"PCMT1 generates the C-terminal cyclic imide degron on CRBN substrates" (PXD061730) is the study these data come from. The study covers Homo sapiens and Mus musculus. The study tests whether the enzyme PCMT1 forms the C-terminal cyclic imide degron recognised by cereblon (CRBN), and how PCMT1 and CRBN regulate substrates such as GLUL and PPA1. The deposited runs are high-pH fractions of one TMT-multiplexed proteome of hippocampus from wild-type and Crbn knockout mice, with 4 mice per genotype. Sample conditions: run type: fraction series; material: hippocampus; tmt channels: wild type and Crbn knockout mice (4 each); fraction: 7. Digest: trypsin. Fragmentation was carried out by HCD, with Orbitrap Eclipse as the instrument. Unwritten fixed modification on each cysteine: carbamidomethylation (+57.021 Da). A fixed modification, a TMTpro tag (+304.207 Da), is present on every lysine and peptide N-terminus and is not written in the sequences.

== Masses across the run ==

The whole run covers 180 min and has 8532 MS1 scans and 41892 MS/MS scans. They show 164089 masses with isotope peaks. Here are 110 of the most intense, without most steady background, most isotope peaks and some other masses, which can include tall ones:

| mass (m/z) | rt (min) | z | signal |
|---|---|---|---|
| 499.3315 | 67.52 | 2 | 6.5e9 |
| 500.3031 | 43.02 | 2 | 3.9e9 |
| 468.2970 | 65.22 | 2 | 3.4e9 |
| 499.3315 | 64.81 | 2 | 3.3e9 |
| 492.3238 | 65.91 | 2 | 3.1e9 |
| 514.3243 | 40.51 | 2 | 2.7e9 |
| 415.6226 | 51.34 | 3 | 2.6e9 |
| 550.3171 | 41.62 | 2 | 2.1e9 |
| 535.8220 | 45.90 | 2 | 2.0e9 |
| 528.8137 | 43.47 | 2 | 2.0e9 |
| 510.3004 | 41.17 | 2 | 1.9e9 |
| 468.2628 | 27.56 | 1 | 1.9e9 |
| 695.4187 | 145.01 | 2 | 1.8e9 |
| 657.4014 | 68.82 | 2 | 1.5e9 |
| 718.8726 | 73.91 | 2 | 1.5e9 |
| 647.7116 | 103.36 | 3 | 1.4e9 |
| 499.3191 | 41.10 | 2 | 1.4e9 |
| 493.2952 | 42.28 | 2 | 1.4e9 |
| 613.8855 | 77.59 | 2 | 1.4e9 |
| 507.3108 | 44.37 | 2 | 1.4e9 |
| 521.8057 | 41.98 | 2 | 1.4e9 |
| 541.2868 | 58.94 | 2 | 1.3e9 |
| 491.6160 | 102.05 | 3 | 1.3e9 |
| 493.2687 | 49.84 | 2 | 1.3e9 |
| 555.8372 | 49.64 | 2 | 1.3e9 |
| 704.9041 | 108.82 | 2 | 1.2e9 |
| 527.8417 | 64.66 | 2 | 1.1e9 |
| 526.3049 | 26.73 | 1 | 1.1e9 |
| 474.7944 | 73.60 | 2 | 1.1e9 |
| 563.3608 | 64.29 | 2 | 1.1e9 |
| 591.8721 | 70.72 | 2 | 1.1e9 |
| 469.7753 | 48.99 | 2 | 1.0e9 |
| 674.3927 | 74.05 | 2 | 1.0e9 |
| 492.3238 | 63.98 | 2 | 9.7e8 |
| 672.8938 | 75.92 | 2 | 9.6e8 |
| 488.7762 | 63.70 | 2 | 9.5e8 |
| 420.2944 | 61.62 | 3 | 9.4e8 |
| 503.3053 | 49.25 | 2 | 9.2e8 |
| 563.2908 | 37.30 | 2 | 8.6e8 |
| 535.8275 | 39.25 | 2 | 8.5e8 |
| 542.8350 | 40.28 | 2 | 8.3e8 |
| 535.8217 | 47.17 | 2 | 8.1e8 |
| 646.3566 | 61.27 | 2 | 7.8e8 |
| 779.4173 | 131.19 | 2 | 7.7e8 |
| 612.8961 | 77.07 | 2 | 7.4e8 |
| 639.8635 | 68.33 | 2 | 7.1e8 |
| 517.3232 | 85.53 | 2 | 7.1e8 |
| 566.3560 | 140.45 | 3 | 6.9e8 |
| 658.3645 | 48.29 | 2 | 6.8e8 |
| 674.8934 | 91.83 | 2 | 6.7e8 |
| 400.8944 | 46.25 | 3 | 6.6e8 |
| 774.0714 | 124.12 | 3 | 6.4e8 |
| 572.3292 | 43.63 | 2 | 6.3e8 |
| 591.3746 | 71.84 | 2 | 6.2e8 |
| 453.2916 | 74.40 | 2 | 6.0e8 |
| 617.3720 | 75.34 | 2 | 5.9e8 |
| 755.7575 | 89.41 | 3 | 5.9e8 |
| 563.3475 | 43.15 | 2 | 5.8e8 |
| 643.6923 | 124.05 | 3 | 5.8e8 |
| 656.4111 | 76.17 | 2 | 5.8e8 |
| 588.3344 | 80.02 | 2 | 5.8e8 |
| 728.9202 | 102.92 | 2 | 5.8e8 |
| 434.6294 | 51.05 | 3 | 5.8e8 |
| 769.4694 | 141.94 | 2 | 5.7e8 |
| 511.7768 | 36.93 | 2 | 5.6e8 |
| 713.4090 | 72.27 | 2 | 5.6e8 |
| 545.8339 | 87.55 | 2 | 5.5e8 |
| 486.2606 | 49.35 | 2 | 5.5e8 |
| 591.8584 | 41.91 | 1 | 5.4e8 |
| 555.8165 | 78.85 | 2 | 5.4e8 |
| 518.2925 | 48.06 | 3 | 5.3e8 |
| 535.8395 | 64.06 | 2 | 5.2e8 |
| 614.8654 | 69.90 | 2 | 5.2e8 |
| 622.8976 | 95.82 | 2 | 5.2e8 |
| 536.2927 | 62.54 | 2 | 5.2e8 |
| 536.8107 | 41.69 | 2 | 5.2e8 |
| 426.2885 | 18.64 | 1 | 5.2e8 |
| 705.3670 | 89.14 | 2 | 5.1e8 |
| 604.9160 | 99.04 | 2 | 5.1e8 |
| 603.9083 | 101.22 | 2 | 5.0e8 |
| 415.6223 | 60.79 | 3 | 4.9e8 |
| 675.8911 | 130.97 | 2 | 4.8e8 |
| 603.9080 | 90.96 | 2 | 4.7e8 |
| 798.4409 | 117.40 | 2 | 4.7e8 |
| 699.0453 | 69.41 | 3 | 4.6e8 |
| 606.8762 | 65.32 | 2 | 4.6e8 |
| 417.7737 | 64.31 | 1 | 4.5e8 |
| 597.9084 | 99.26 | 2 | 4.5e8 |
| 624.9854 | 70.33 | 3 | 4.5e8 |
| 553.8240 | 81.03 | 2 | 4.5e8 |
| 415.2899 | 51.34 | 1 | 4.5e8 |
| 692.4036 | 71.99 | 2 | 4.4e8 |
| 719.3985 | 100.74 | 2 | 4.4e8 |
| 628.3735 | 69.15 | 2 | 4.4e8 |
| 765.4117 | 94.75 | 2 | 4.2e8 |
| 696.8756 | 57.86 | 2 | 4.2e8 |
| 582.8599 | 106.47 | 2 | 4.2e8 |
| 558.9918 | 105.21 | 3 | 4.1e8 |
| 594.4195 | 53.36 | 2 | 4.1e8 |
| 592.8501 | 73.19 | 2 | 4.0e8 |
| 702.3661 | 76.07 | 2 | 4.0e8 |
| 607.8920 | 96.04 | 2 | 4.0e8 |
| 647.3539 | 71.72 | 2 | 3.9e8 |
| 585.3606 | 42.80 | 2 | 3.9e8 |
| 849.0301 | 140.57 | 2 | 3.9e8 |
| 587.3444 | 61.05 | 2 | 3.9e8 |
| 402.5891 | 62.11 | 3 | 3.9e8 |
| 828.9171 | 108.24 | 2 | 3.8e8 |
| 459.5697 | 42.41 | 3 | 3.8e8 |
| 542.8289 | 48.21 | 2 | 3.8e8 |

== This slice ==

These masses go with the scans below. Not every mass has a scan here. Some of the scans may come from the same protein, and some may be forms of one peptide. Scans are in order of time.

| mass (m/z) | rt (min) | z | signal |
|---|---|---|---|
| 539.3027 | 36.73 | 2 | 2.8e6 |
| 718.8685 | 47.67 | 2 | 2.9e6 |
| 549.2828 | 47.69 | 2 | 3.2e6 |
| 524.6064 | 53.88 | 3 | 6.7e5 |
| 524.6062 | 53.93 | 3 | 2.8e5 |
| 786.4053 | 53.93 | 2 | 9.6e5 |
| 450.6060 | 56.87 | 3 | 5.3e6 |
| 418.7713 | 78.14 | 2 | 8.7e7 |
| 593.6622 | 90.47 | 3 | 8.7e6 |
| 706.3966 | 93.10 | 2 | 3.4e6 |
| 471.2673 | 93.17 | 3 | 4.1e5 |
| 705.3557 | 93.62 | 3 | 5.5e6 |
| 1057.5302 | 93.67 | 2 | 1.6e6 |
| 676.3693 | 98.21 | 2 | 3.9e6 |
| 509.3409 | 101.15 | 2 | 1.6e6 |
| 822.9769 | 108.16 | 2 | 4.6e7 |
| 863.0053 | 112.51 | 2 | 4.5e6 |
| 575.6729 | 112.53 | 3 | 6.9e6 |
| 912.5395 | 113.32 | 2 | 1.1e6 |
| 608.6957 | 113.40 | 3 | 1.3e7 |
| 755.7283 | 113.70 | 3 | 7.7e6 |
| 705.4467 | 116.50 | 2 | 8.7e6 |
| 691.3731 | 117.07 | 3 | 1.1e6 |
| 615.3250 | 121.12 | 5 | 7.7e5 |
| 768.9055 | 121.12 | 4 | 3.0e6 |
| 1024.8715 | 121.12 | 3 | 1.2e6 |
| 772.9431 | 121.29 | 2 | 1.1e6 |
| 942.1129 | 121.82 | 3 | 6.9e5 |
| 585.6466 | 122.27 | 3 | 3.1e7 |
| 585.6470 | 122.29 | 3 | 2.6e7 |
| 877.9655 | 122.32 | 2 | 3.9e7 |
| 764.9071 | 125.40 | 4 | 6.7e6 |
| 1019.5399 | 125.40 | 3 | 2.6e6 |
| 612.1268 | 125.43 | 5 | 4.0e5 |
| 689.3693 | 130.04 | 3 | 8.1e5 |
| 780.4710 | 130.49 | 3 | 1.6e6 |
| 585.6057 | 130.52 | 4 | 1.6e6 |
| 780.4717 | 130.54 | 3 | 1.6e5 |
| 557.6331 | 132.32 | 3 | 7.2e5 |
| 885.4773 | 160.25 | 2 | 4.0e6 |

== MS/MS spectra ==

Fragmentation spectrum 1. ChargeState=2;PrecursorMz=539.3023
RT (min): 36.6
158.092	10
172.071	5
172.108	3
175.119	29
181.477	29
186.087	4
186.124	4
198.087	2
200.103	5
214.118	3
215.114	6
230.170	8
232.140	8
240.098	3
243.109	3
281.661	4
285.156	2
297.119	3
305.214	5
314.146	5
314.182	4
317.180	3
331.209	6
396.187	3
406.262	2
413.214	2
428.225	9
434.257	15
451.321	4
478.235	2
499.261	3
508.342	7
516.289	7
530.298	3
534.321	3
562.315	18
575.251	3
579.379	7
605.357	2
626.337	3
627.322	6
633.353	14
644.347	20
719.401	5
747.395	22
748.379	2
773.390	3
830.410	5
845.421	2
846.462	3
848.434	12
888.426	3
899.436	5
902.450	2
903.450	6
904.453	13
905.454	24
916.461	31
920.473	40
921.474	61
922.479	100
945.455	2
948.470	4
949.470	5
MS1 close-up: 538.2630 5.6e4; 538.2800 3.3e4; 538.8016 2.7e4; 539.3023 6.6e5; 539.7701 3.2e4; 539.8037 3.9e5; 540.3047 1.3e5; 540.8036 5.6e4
Candidate: EQANVGR, 99%
From: Roundabout homolog 1 (Robo1, O89026)
Annotated peaks: 158.092: y1-NH3; 175.119: y1; 215.114: y2-NH3; 232.140: y2; 285.156: internal ANV; 305.214: whole tag; 314.146: internal QAN; 314.182: y3-NH3; 331.209: y3; 406.262: a1; 413.214: internal QANV; 428.225: y4-NH3; 434.257: b1; 499.261: y5-NH3; 516.289: y5; 530.298: precursor-H2O²⁺; 534.321: a2; 562.315: b2; 605.357: a3; 627.322: y6-NH3; 633.353: b3; 644.347: y6; 719.401: a4; 747.395: b4; 846.462: b5

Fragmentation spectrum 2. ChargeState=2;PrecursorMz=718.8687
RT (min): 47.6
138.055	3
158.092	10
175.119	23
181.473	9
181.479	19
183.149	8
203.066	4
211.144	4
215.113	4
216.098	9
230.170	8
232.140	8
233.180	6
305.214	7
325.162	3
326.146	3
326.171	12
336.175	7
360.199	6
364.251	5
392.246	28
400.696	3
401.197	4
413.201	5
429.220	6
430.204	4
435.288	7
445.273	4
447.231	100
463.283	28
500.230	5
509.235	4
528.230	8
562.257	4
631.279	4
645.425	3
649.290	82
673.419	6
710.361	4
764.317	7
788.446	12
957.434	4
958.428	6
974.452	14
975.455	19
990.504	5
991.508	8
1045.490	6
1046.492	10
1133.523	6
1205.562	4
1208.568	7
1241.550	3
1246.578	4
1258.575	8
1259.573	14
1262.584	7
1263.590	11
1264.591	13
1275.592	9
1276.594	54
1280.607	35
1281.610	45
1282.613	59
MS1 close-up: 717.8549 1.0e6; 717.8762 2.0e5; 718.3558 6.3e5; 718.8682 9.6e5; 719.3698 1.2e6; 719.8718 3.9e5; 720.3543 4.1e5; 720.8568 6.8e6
Candidate: SAPIN(+0.98)SDSQGR, 99%
From: Phosphatidylinositol 5-phosphate 4-kinase type-2 beta (Pip4k2b, Q80XI4)
Annotated peaks: 158.092: y1-NH3; 175.119: y1; 183.149: internal PI-CO; 203.066: internal N(+0.98)S; 211.144: internal PI; 215.113: y2-NH3; 216.098: internal SQ; 232.140: y2; 305.214: whole tag; 326.171: internal PIN(+0.98); 360.199: y3; 364.251: a1; 392.246: b1; 413.201: internal PIN(+0.98)S; 429.220: y4-H2O; 430.204: y4-NH3; 435.288: a2; 445.273: b2-H2O; 447.231: y4; 463.283: b2; 528.230: internal PIN(+0.98)SD; 562.257: y5; 631.279: y6-H2O; 645.425: a4; 649.290: y6; 673.419: b4; 710.361: precursor-NH3²⁺; 764.317: y7; 788.446: b5; 957.434: y9-NH3; 974.452: y9; 990.504: b7; 1045.490: y10

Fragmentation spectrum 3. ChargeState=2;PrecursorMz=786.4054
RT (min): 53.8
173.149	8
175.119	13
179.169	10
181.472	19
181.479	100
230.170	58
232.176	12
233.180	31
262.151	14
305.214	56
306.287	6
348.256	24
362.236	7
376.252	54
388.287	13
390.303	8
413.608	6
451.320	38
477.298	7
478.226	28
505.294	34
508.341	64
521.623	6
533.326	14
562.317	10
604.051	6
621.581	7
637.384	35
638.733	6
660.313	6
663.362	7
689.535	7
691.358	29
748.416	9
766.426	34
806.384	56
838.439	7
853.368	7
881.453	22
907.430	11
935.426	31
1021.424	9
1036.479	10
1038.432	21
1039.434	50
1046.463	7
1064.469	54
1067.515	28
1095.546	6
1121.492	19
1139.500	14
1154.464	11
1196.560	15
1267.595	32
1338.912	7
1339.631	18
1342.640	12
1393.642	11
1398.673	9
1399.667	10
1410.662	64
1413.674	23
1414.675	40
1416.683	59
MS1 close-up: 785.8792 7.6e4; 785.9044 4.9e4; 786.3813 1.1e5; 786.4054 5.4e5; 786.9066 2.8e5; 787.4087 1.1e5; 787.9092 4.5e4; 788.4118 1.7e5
Candidate: AEGEDEEGK, 99%
From: a variant or close relative of A-kinase anchor protein 8-like (Akap8l, Q9R0L7)
Annotated peaks: 305.214: whole tag; 348.256: a1; 376.252: b1; 451.320: y1; 477.298: a2; 505.294: b2; 508.341: y2; 562.317: b3; 637.384: y3; 663.362: a4; 691.358: b4; 748.416: y4-H2O; 766.426: y4; 806.384: b5; 881.453: y5; 907.430: a6; 935.426: b6; 1036.479: a7; 1046.463: b7-H2O; 1064.469: b7; 1067.515: y7; 1121.492: b8; 1196.560: y8

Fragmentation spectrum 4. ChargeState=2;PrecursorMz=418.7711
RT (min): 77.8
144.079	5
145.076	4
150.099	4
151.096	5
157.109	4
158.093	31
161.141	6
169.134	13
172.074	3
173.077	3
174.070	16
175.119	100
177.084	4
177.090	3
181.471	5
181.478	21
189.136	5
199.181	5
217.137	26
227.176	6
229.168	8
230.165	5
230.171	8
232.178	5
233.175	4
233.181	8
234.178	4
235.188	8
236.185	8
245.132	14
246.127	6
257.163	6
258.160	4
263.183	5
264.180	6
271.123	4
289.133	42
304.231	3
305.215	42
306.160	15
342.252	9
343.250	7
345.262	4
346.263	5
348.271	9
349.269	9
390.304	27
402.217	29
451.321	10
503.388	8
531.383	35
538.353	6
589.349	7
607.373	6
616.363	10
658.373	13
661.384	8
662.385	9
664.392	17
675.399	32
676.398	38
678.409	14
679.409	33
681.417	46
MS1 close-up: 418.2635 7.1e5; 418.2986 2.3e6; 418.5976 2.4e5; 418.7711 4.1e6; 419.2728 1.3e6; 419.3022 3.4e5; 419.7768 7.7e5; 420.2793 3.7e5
Candidate: no confident match

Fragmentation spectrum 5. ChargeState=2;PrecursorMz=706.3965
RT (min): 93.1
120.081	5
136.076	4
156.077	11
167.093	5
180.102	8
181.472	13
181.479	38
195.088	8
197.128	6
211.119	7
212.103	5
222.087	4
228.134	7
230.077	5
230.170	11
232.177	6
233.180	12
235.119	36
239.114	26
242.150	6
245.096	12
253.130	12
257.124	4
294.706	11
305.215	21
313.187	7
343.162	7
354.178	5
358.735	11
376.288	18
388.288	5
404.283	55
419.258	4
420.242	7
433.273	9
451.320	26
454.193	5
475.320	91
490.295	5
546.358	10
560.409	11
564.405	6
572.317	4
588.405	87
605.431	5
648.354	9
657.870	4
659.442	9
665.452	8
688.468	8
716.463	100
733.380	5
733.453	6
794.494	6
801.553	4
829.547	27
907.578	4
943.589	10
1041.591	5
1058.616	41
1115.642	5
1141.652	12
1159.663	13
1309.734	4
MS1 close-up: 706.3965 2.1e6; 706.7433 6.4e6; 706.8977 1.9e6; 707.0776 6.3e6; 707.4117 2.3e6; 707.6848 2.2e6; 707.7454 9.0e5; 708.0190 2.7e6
Candidate: VAIQLNDTHP, 99%
From: Glycogen phosphorylase, muscle form (Pygm, Q9WUB3) (or a close relative)
Annotated peaks: 211.119: internal TH-CO; 228.134: internal LN; 230.077: internal ND; 235.119: y2-H2O; 239.114: internal TH; 242.150: internal IQ; 253.130: y2; 305.215: whole tag; 313.187: internal AIQ; 343.162: internal LND; 354.178: y3; 376.288: a1; 404.283: b1; 475.320: b2; 560.409: a3; 588.405: b3; 688.468: a4; 716.463: b4; 801.553: a5; 829.547: b5; 943.589: b6; 1041.591: b7-NH3; 1058.616: b7; 1141.652: b8-H2O; 1159.663: b8

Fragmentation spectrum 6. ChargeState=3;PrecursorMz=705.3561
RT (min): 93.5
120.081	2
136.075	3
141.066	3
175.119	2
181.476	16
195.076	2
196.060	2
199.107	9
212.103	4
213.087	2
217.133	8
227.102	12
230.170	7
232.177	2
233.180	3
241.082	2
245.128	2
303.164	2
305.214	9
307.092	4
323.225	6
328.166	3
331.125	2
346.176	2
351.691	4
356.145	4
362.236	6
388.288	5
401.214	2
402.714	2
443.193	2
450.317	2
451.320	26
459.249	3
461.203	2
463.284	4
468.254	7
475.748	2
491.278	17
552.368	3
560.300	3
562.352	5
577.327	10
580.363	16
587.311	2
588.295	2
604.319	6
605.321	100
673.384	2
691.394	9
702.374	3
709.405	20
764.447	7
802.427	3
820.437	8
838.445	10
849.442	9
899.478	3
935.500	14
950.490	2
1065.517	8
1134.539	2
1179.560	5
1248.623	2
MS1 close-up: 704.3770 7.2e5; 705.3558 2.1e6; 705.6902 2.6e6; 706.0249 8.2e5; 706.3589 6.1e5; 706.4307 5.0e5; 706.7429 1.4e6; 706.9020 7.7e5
Candidate: GENPFTDNPEEEK, 99%
From: A-kinase anchor protein 8-like (Akap8l, Q9R0L7)
Annotated peaks: 120.081: imm(F); 199.107: internal PE-CO; 212.103: internal NP; 217.133: internal PF-CO; 227.102: internal PE; 245.128: internal PF; 305.214: whole tag; 328.166: internal PFT-H2O; 331.125: internal TDN; 346.176: internal PFT; 356.145: internal PEE; 362.236: b1; 451.320: y1; 459.249: y5-H2O²⁺; 461.203: internal PFTD; 463.284: a2; 468.254: y5²⁺; 491.278: b2; 562.352: y2-H2O; 577.327: a3; 580.363: y2; 587.311: b3-H2O; 588.295: b3-NH3; 605.321: b3; 691.394: y3-H2O; 702.374: b4; 709.405: y3; 820.437: y4-H2O; 838.445: y4; 849.442: b5; 935.500: y5; 950.490: b6; 1065.517: b7; 1179.560: b8

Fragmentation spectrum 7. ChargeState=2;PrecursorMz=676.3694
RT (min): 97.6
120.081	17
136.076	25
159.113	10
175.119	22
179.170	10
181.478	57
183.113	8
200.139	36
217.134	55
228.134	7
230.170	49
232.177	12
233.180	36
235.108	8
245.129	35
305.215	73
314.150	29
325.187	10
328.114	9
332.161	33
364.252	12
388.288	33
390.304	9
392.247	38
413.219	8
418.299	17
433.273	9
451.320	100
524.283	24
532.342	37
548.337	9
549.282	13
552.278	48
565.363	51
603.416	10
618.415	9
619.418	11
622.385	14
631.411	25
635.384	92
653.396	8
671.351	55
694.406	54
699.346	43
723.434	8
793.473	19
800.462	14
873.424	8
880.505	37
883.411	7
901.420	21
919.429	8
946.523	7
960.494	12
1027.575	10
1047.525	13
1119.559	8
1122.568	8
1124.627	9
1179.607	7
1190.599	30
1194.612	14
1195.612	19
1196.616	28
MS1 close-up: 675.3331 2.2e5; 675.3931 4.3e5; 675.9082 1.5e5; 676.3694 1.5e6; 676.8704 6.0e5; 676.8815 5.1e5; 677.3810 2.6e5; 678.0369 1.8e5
Candidate: no reliable match

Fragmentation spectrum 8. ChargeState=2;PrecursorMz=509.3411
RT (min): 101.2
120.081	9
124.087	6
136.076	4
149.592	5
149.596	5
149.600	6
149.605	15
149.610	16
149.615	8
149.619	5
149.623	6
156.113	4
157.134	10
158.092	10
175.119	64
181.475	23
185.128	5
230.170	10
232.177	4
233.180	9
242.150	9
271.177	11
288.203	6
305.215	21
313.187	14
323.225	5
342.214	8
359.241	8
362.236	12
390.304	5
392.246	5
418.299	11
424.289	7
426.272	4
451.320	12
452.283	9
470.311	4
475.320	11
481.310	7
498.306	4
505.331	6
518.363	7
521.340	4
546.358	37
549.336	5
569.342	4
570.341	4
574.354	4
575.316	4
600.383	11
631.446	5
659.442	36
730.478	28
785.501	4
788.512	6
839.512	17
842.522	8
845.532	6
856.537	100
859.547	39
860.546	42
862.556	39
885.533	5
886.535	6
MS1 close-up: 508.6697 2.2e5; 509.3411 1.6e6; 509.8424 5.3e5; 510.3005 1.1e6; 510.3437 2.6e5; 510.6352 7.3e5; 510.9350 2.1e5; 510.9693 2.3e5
Candidate: LGALAIR, 80%
From: Prolyl-tRNA synthetase associated domain-containing protein 1 (Prorsd1, Q9D820), if the peptide is right
Annotated peaks: 158.092: y1-NH3; 175.119: y1; 242.150: internal GAL; 271.177: y2-NH3; 288.203: y2; 305.215: whole tag; 313.187: internal GALA; 342.214: y3-NH3; 359.241: y3; 390.304: a1; 418.299: b1; 475.320: b2; 518.363: a3; 546.358: b3; 600.383: y6; 631.446: a4; 659.442: b4; 730.478: b5

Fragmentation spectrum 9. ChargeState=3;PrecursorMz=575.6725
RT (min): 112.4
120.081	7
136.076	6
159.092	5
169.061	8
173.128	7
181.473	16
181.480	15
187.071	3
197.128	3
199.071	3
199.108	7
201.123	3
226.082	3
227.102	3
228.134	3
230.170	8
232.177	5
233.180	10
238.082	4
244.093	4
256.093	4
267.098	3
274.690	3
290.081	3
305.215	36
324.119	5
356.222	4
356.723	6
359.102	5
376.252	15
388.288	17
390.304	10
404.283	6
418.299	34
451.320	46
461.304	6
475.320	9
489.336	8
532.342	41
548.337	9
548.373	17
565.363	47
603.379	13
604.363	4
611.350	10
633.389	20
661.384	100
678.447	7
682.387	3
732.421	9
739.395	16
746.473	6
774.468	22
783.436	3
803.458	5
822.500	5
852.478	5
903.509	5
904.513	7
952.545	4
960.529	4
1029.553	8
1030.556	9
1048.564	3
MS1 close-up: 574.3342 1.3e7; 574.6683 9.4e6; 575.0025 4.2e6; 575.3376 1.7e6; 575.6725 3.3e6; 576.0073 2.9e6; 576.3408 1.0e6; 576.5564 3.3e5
Candidate: LNEIEGSLNK, 99%
From: Laminin subunit gamma-1 (Lamc1, P02468)
Annotated peaks: 169.061: internal EG-H2O; 173.128: internal SL-CO; 187.071: internal EG; 201.123: internal SL; 226.082: internal NE-H2O; 228.134: internal LN; 244.093: internal NE; 305.215: whole tag; 390.304: a1; 418.299: b1; 451.320: y1; 532.342: b2; 548.337: y2-NH3; 565.363: y2; 633.389: a3; 661.384: b3; 678.447: y3; 746.473: a4; 774.468: b4; 822.500: y5; 903.509: b5; 960.529: b6; 1029.553: b7-H2O; 1030.556: b7-H2O+i

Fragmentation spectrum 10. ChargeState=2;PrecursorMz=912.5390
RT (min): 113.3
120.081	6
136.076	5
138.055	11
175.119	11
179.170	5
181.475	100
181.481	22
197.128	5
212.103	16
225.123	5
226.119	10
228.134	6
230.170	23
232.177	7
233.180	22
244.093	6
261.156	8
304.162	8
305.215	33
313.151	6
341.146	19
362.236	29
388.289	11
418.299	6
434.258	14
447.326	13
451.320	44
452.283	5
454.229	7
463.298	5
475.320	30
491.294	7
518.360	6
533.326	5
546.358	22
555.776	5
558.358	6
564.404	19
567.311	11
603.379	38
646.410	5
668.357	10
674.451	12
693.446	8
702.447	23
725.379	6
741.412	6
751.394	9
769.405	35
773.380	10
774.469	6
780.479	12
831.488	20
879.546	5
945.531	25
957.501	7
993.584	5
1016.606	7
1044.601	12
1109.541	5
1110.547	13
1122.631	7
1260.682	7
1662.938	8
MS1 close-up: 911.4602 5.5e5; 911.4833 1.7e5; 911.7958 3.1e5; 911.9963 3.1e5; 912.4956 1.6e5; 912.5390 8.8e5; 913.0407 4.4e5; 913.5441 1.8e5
Candidate: GLAGVENVSELK, 99%
From: Glycogen phosphorylase, muscle form (Pygm, Q9WUB3)
Annotated peaks: 228.134: internal AGV; 305.215: whole tag; 362.236: b1; 447.326: a2; 451.320: y1; 475.320: b2; 518.360: a3; 546.358: b3; 564.404: y2; 603.379: b4; 674.451: a5; 693.446: y3; 702.447: b5; 780.479: y4; 831.488: b6; 879.546: y5; 945.531: b7; 993.584: y6; 1016.606: a8; 1044.601: b8; 1122.631: y7; 1260.682: b10

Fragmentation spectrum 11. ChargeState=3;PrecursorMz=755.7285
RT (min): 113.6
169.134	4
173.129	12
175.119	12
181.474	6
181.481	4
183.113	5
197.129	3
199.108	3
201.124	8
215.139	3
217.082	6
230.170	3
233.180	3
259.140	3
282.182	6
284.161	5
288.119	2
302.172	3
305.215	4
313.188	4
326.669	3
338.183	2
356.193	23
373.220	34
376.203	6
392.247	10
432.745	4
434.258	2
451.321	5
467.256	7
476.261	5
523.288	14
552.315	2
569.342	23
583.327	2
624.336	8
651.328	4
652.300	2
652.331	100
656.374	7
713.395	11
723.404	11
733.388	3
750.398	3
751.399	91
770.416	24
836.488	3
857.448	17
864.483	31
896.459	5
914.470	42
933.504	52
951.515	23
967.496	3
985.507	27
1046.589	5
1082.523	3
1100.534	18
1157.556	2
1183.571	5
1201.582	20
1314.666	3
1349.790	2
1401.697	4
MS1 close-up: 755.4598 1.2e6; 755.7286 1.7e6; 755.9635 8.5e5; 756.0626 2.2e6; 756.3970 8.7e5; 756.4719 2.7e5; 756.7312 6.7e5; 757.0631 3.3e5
Candidate: SMEVLSITDAGSGGSPVPTR, 99%
From: Serine/threonine-protein kinase BRSK1 (Brsk1, Q5RJI5)
Annotated peaks: 169.134: internal PV-CO; 173.129: internal LS-CO; 175.119: y1; 183.113: internal LS-H2O; 197.129: internal PV; 199.108: internal PT; 201.124: internal LS; 215.139: internal IT; 217.082: internal TD; 259.140: y2-NH3; 284.161: internal SPV; 288.119: internal TDA; 302.172: internal SIT; 305.215: whole tag; 356.193: y3-NH3; 373.220: y3; 392.247: b1; 523.288: b2; 552.315: y5-NH3; 569.342: y5; 624.336: a3; 652.331: b3; 656.374: y6; 713.395: y7; 723.404: a4; 733.388: b4-H2O; 751.399: b4; 770.416: y8; 836.488: a5; 857.448: y9; 864.483: b5; 896.459: y10-H2O; 914.470: y10; 933.504: b6-H2O; 951.515: b6; 967.496: y11-H2O; 985.507: y11; 1046.589: b7-H2O; 1082.523: y12-H2O; 1100.534: y12; 1183.571: y13-H2O; 1201.582: y13; 1314.666: y14; 1401.697: y15

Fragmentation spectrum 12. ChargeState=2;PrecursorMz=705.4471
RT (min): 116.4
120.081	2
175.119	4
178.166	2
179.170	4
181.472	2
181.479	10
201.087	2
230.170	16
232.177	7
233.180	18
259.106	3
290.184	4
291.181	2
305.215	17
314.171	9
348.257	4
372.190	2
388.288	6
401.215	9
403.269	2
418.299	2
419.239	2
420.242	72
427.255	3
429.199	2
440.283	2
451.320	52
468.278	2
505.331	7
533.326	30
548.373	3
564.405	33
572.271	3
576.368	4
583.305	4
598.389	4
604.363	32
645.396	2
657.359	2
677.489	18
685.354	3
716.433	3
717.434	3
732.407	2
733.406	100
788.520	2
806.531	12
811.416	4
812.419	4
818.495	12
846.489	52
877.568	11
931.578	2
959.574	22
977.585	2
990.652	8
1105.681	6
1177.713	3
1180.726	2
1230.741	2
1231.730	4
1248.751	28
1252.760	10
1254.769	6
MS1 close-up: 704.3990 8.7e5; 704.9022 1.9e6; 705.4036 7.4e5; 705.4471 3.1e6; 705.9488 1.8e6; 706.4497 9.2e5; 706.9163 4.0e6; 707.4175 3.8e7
Candidate: DIAEIIK, 99%
From: Laminin subunit gamma-1 (Lamc1, P02468)
Annotated peaks: 201.087: internal AE; 305.215: whole tag; 314.171: internal IAE; 420.242: b1; 427.255: internal IAEI; 451.320: y1; 505.331: a2; 533.326: b2; 564.405: y2; 576.368: a3; 604.363: b3; 677.489: y3; 733.406: b4; 788.520: y4-H2O; 806.531: y4; 818.495: a5; 846.489: b5; 877.568: y5; 931.578: a6; 959.574: b6; 990.652: y6

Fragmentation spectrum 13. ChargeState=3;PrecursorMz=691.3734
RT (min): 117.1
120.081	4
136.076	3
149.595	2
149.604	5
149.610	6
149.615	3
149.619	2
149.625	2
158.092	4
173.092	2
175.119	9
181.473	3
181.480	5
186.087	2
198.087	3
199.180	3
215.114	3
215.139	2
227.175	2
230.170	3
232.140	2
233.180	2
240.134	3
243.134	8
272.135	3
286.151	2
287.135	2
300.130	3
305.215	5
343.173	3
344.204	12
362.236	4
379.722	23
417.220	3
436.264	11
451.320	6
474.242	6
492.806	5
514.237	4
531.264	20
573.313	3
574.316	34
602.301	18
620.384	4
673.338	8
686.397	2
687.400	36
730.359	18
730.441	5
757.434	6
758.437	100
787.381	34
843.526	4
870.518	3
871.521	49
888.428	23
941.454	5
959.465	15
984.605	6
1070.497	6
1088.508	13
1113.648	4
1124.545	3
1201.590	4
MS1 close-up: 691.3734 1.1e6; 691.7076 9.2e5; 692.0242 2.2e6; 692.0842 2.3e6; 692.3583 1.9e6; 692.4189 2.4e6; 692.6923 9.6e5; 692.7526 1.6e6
Candidate: GPDLALLEATGGAAGGGGAGR, 99%
From: BTB/POZ domain-containing adapter for CUL3-mediated RhoA degradation protein 1 (Kctd13, Q8BGV7)
Annotated peaks: 158.092: y1-NH3; 173.092: internal AT; 175.119: y1; 186.087: internal GGA; 199.180: internal LL-CO; 215.114: y2-NH3; 215.139: internal LE-CO; 227.175: internal LL; 232.140: y2; 243.134: internal LE; 286.151: y3-NH3; 287.135: internal ATGG; 305.215: whole tag; 343.173: y4-NH3; 362.236: b1; 417.220: y5; 474.242: y6; 514.237: y7-NH3; 531.264: y7; 574.316: b3; 602.301: y8; 673.338: y9; 687.400: b4; 730.359: y10; 730.441: a5; 758.437: b5; 787.381: y11; 843.526: a6; 871.521: b6; 888.428: y12; 941.454: y13-H2O; 959.465: y13; 984.605: b7; 1070.497: y14-H2O; 1088.508: y14; 1113.648: b8; 1201.590: y15

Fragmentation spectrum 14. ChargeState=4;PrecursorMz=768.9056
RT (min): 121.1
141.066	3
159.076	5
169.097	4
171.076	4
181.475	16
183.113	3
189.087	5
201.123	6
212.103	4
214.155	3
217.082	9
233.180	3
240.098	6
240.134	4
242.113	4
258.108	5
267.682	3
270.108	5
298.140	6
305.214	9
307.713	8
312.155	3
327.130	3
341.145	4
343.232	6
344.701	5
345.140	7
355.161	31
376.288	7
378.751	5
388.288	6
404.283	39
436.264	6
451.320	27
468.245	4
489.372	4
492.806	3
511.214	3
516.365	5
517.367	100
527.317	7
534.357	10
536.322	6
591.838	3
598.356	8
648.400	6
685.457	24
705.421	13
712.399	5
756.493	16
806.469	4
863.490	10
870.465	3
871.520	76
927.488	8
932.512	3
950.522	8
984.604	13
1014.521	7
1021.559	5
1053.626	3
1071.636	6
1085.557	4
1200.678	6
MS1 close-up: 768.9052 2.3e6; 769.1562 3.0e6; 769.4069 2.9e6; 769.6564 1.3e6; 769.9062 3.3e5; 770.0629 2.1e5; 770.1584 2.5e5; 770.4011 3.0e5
Candidate: VIPAADLSEQISTAGTEASGTGNM(+15.99)K, 99%
From: Glycogen phosphorylase, muscle form (Pygm, Q9WUB3)
Annotated peaks: 141.066: internal GT-H2O; 159.076: internal GT; 169.097: internal PA; 171.076: internal ST-H2O; 183.113: internal LS-H2O; 189.087: internal ST; 201.123: internal LS; 217.082: internal SE; 240.098: internal EQ-H2O; 240.134: internal PAA; 258.108: internal EQ; 305.214: whole tag; 327.130: internal SEQ-H2O; 345.140: internal SEQ; 355.161: internal PAAD; 376.288: a1; 404.283: b1; 451.320: y1; 468.245: internal PAADL; 489.372: a2; 517.367: b2; 534.357: y2-CH4SO; 598.356: y2; 648.400: y3-CH4SO; 685.457: b4; 705.421: y4-CH4SO; 712.399: y3; 756.493: b5; 806.469: y5-CH4SO; 863.490: y6-CH4SO; 870.465: y5; 871.520: b6; 927.488: y6; 950.522: y7-CH4SO; 984.604: b7; 1014.521: y7; 1021.559: y8-CH4SO; 1053.626: b8-H2O; 1071.636: b8; 1085.557: y8; 1200.678: b9

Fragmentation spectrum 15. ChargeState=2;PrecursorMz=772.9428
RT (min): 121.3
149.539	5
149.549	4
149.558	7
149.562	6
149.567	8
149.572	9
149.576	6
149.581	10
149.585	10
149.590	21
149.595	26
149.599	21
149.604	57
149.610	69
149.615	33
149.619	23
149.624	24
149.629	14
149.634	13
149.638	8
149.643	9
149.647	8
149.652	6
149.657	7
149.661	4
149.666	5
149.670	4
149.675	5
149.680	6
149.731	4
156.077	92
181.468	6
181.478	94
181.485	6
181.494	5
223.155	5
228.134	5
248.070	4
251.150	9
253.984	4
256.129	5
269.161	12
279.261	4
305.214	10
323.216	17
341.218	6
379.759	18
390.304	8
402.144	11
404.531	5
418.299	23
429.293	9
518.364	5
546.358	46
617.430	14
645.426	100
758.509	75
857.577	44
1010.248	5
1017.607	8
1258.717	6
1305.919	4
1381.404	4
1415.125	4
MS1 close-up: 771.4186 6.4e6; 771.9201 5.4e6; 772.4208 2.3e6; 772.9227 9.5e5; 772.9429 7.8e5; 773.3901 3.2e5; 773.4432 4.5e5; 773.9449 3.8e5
Candidate: LQVIVCSATLH, 99%
From: ATP-dependent RNA helicase DDX1 (Ddx1, Q91VR5)
Annotated peaks: 156.077: y1; 251.150: y2-H2O; 269.161: y2; 305.214: whole tag; 341.218: internal QVI; 390.304: a1; 418.299: b1; 518.364: a2; 546.358: b2; 617.430: a3; 645.426: b3; 758.509: b4; 857.577: b5; 1017.607: b6; 1258.717: b9-H2O

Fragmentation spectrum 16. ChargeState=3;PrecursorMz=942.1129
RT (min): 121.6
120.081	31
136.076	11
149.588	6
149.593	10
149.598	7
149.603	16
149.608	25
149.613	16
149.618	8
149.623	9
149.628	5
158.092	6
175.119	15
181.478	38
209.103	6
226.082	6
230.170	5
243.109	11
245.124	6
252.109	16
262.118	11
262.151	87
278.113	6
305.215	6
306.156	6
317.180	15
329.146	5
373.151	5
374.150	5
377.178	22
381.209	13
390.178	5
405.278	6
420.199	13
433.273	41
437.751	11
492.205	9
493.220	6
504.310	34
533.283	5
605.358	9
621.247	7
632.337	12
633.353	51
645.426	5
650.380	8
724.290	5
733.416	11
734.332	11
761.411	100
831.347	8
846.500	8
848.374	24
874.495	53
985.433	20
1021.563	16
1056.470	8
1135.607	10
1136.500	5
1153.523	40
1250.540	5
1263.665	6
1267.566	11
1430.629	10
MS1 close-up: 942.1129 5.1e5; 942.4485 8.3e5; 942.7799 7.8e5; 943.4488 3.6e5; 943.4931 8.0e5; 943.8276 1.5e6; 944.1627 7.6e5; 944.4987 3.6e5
Candidate: QAEQLFNQMYNPAHNIEDDSR, 99%
From: ELKS/RAB6-interacting/CAST family member 2 (Erc2, Q3UHT7)
Annotated peaks: 120.081: imm(F); 136.076: imm(Y); 158.092: y1-NH3; 175.119: y1; 209.103: internal AH; 243.109: internal NQ; 245.124: y2-NH3; 252.109: internal HN; 262.118: internal FN; 262.151: y2; 278.113: internal YN; 305.215: whole tag; 306.156: internal PAH; 329.146: internal AEQ; 374.150: internal NQM; 377.178: y3; 390.178: internal FNQ; 405.278: a1; 420.199: internal NPAH; 433.273: b1; 492.205: y4; 493.220: y8²⁺; 504.310: b2; 533.283: internal PAHNI; 605.358: a3; 621.247: y5; 633.353: b3; 733.416: a4; 734.332: y6; 761.411: b4; 831.347: y7-NH3; 846.500: a5; 848.374: y7; 874.495: b5; 985.433: y8; 1021.563: b6; 1056.470: y9; 1135.607: b7; 1136.500: y10-NH3; 1153.523: y10; 1250.540: y11-NH3; 1263.665: b8; 1267.566: y11; 1430.629: y12

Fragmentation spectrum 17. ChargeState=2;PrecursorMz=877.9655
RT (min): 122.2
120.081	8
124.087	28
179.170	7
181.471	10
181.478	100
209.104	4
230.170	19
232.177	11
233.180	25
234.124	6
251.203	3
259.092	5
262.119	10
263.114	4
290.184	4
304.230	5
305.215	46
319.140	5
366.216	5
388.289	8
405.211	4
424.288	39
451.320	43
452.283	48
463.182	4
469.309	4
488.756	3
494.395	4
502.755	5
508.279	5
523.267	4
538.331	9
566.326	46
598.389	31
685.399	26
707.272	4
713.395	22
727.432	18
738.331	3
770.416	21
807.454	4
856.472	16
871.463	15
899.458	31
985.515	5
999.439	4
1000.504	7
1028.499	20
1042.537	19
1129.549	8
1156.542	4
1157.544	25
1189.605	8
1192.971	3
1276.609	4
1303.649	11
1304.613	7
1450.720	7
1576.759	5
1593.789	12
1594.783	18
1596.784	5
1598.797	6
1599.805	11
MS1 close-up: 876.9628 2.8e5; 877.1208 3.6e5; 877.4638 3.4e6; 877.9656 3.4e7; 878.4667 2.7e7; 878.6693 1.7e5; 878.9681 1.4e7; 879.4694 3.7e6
Candidate: FNFGEEEFK, 99%
From: ATP-dependent RNA helicase DDX1 (Ddx1, Q91VR5)
Annotated peaks: 120.081: imm(F); 234.124: internal NF-CO; 259.092: internal EE; 262.119: internal NF; 305.215: whole tag; 319.140: internal NFG; 424.288: a1; 451.320: y1; 452.283: b1; 463.182: internal FGEE; 538.331: a2; 566.326: b2; 598.389: y2; 685.399: a3; 713.395: b3; 727.432: y3; 770.416: b4; 856.472: y4; 871.463: a5; 899.458: b5; 985.515: y5; 1000.504: a6; 1028.499: b6; 1042.537: y6; 1129.549: a7; 1157.544: b7; 1189.605: y7; 1276.609: a8; 1303.649: y8; 1304.613: b8

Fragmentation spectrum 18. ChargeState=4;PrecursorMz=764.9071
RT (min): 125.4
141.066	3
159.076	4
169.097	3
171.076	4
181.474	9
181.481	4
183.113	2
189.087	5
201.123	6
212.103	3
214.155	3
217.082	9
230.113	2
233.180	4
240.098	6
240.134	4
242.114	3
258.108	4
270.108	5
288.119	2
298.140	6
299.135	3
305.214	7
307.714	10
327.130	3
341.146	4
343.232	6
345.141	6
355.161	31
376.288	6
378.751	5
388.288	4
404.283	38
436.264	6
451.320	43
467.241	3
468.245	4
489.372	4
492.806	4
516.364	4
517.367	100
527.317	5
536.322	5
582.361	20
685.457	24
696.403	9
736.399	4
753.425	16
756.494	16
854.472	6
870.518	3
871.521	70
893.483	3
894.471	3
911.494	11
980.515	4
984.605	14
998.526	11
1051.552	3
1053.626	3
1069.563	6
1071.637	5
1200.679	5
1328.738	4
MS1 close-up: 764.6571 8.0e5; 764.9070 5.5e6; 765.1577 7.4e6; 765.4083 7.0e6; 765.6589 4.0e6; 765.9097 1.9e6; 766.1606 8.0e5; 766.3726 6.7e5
Compared with scan 14, the neutral mass is about 15.99 Da lighter. Recurring here: that scan's b2, b4, b5, b6, b7, b8, b9 and y1. Moved by the same mass: scan 14's y2 to 582.361, y3 to 696.403, y5 to 854.472, y6 to 911.494, y7 to 998.526.
Candidate: VIPAADLSEQISTAGTEASGTGNMK, 99%
From: Glycogen phosphorylase, muscle form (Pygm, Q9WUB3)
Annotated peaks: 141.066: internal GT-H2O; 159.076: internal GT; 169.097: internal PA; 171.076: internal ST-H2O; 183.113: internal LS-H2O; 189.087: internal ST; 201.123: internal LS; 212.103: internal TAG-H2O; 217.082: internal SE; 230.113: internal TAG; 240.098: internal EQ-H2O; 240.134: internal PAA; 258.108: internal EQ; 270.108: internal GTE-H2O; 288.119: internal GTE; 305.214: whole tag; 327.130: internal SEQ-H2O; 345.141: internal SEQ; 355.161: internal PAAD; 376.288: a1; 404.283: b1; 451.320: y1; 468.245: internal PAADL; 489.372: a2; 517.367: b2; 582.361: y2; 685.457: b4; 696.403: y3; 736.399: y4-NH3; 753.425: y4; 756.494: b5; 854.472: y5; 871.521: b6; 893.483: y6-H2O; 894.471: y6-NH3; 911.494: y6; 980.515: y7-H2O; 984.605: b7; 998.526: y7; 1051.552: y8-H2O; 1053.626: b8-H2O; 1069.563: y8; 1071.637: b8; 1200.679: b9; 1328.738: b10

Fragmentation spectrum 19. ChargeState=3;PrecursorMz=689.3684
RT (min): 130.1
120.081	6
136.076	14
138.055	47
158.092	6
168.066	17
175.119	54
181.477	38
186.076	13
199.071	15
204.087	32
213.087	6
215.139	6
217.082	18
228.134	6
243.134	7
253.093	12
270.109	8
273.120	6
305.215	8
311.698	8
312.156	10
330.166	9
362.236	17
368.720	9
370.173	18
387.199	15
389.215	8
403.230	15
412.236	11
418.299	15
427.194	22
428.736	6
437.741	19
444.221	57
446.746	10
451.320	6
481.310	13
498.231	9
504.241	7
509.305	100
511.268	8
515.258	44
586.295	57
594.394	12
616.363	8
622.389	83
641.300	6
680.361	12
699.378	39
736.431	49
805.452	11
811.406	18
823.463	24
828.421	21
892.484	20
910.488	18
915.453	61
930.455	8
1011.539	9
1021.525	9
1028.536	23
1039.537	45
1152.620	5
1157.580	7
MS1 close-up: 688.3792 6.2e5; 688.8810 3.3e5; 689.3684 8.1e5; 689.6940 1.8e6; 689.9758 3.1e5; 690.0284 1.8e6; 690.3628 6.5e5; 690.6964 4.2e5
Candidate: IM(+15.99)DYSLLVGIHDVDR, 90%
From: Phosphatidylinositol 5-phosphate 4-kinase type-2 beta (Pip4k2b, Q80XI4)
Annotated peaks: 136.076: imm(Y); 158.092: y1-NH3; 175.119: y1; 273.120: y2-NH3; 305.215: whole tag; 389.215: y3; 418.299: b1; 504.241: y4; 616.363: b3-CH4SO; 641.300: y5; 680.361: b3; 811.406: y7; 930.455: b5
Likely co-fragmented peptide: GFLNSSELSELAAGPDR/3 at m/z 689.69, with 387.199: y3; 444.221: y4; 509.305: b2; 515.258: y5; 586.295: y6; 622.389: b3; 699.378: y7; 736.431: b4; 823.463: b5; 828.421: y8; 915.453: y9; 1028.536: y10; 1039.537: b7; 1152.620: b8; 1157.580: y11

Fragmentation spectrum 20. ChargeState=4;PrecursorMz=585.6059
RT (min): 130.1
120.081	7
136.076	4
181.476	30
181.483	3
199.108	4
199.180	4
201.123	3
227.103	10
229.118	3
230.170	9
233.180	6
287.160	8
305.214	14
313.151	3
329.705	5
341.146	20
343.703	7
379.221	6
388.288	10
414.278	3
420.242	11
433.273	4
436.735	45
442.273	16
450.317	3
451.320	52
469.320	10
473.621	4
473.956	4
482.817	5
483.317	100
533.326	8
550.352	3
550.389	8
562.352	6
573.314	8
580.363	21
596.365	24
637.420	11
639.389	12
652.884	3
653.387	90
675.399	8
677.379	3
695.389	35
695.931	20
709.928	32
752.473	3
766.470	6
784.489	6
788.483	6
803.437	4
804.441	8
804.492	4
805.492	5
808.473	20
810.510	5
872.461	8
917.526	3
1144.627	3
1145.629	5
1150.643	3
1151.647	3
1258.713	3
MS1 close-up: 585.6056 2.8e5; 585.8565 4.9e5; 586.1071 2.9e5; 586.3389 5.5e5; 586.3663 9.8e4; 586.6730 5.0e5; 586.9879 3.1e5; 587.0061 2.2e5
Candidate: DLKPENLLLDEK, 99%
From: Serine/threonine-protein kinase BRSK1 (Brsk1, Q5RJI5) (or a close relative)
Annotated peaks: 199.108: internal PE-CO; 201.123: internal LD-CO; 227.103: internal PE; 229.118: internal LD; 305.214: whole tag; 341.146: internal PEN; 420.242: b1; 451.320: y1; 483.317: b3²⁺; 533.326: b2; 562.352: y2-H2O; 580.363: y2; 596.365: b5²⁺; 653.387: b6²⁺; 677.379: y3-H2O; 695.389: y3; 709.928: b7²⁺; 766.470: b8²⁺; 808.473: y4

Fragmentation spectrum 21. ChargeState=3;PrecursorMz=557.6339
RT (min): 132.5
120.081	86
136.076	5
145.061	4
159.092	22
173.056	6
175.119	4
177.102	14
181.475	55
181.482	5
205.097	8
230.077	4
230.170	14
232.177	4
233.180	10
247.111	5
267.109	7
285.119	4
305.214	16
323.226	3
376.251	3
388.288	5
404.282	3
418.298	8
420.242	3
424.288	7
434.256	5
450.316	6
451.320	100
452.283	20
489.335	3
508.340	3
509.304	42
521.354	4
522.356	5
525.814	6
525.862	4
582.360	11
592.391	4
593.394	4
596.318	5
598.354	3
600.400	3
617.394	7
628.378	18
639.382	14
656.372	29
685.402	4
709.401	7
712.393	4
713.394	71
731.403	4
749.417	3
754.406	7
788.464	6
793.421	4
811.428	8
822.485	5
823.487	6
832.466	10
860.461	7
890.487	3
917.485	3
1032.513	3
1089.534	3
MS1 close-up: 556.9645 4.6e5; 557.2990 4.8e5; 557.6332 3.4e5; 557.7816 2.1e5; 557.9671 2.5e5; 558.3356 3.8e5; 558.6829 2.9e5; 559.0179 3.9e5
Candidate: FGFGFGN(+0.98)GMK, 99%
From: A-kinase anchor protein 8-like (Akap8l, Q9R0L7)
Annotated peaks: 120.081: imm(F); 145.061: internal GN(+0.98)-CO; 173.056: internal GN(+0.98); 177.102: internal GF-CO; 205.097: internal GF; 230.077: internal GN(+0.98)G; 305.214: whole tag; 424.288: a1; 451.320: y1; 452.283: b1; 509.304: b2; 582.360: y2; 628.378: a3; 639.382: y3; 656.372: b3; 685.402: a4; 713.394: b4; 754.406: y4; 811.428: y5; 832.466: a5; 860.461: b5; 917.485: b6; 1032.513: b7; 1089.534: b8

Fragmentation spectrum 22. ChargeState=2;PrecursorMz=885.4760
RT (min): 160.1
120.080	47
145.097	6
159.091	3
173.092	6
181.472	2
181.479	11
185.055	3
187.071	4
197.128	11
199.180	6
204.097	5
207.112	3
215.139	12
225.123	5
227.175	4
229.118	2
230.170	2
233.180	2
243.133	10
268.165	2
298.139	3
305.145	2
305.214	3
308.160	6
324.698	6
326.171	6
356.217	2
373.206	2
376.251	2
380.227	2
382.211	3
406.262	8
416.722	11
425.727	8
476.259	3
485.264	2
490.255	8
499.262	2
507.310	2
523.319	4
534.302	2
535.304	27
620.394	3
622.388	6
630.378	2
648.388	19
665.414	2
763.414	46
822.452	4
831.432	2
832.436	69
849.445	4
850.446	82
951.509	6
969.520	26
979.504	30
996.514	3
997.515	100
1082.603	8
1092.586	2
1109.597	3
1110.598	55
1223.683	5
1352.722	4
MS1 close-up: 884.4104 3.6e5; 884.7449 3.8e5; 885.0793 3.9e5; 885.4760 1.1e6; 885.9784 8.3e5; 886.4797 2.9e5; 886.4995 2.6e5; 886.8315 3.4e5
Candidate: no confident match

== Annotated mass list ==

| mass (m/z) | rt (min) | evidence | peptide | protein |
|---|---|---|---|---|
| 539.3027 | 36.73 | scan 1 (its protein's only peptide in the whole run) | EQANVGR | Robo1 (rests on one peptide) |
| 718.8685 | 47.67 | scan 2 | SAPIN(+0.98)SDSQGR | Pip4k2b |
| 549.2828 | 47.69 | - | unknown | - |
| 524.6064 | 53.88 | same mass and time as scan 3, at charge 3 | AEGEDEEGK | a variant or close relative of Akap8l |
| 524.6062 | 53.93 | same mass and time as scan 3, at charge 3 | AEGEDEEGK | a variant or close relative of Akap8l |
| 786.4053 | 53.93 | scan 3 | AEGEDEEGK | a variant or close relative of Akap8l |
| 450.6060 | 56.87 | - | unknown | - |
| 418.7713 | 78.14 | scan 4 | unknown | - |
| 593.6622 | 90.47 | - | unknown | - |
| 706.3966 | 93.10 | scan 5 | VAIQLNDTHP | Pygm (or a close relative) |
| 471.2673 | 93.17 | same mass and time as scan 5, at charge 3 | VAIQLNDTHP | Pygm (or a close relative) |
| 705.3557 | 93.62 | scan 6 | GENPFTDNPEEEK | Akap8l |
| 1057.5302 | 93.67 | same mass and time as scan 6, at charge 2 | GENPFTDNPEEEK | Akap8l |
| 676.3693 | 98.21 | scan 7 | unknown | - |
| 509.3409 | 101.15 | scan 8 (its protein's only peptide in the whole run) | LGALAIR (uncertain) | Prorsd1, if the peptide is right (rests on one peptide) |
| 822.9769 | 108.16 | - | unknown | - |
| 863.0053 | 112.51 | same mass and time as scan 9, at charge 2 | LNEIEGSLNK | Lamc1 |
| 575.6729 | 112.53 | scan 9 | LNEIEGSLNK | Lamc1 |
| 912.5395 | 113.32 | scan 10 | GLAGVENVSELK | Pygm |
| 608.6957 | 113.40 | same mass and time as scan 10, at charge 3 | GLAGVENVSELK | Pygm |
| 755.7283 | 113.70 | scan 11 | SMEVLSITDAGSGGSPVPTR | Brsk1 |
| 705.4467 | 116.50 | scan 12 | DIAEIIK | Lamc1 |
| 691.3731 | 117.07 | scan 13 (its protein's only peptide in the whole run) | GPDLALLEATGGAAGGGGAGR | Kctd13 (rests on one peptide) |
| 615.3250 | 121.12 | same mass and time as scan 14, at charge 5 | VIPAADLSEQISTAGTEASGTGNM(+15.99)K | Pygm |
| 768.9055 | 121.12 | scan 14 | VIPAADLSEQISTAGTEASGTGNM(+15.99)K | Pygm |
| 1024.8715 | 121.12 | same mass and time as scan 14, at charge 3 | VIPAADLSEQISTAGTEASGTGNM(+15.99)K | Pygm |
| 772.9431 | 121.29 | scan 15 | LQVIVCSATLH | Ddx1 |
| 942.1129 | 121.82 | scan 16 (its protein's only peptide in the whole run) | QAEQLFNQMYNPAHNIEDDSR | Erc2 (rests on one peptide) |
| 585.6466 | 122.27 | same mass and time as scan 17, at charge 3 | FNFGEEEFK | Ddx1 |
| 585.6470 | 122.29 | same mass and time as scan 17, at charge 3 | FNFGEEEFK | Ddx1 |
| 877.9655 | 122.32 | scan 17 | FNFGEEEFK | Ddx1 |
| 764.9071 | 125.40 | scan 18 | VIPAADLSEQISTAGTEASGTGNMK | Pygm |
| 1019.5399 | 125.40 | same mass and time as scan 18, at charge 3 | VIPAADLSEQISTAGTEASGTGNMK | Pygm |
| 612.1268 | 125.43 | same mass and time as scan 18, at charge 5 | VIPAADLSEQISTAGTEASGTGNMK | Pygm |
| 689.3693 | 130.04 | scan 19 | IM(+15.99)DYSLLVGIHDVDR | Pip4k2b |
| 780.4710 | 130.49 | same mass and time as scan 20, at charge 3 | DLKPENLLLDEK | Brsk1 (or a close relative) |
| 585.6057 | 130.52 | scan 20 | DLKPENLLLDEK | Brsk1 (or a close relative) |
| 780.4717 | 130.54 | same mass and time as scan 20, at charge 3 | DLKPENLLLDEK | Brsk1 (or a close relative) |
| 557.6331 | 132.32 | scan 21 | FGFGFGN(+0.98)GMK | Akap8l |
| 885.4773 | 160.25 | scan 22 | unknown | - |

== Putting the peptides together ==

- Scans 2 and 19: 2 peptides of Phosphatidylinositol 5-phosphate 4-kinase type-2 beta (Pip4k2b, Q80XI4). These scans cover residues 124-134 and 276-290 of its 416 residues.
- Scans 3, 6 and 21: 3 peptides of A-kinase anchor protein 8-like (Akap8l, Q9R0L7) or of its close relatives.
- Scans 5, 10, 14 and 18: 3 peptides of Glycogen phosphorylase, muscle form (Pygm, Q9WUB3). These scans cover residues 18-29, 334-343 and 657-681 of its 842 residues. 1 of the peptides could also come from a close relative.
- Scans 9 and 12: 2 peptides of Laminin subunit gamma-1 (Lamc1, P02468). These scans cover residues 1533-1542 and 1576-1582 of its 1607 residues.
- Scans 11 and 20: 2 peptides of Serine/threonine-protein kinase BRSK1 (Brsk1, Q5RJI5). These scans cover residues 156-167 and 399-418 of its 778 residues. 1 of the peptides could also come from a close relative.
- Scans 15 and 17: 2 peptides of ATP-dependent RNA helicase DDX1 (Ddx1, Q91VR5). These scans cover residues 240-248 and 401-411 of its 740 residues.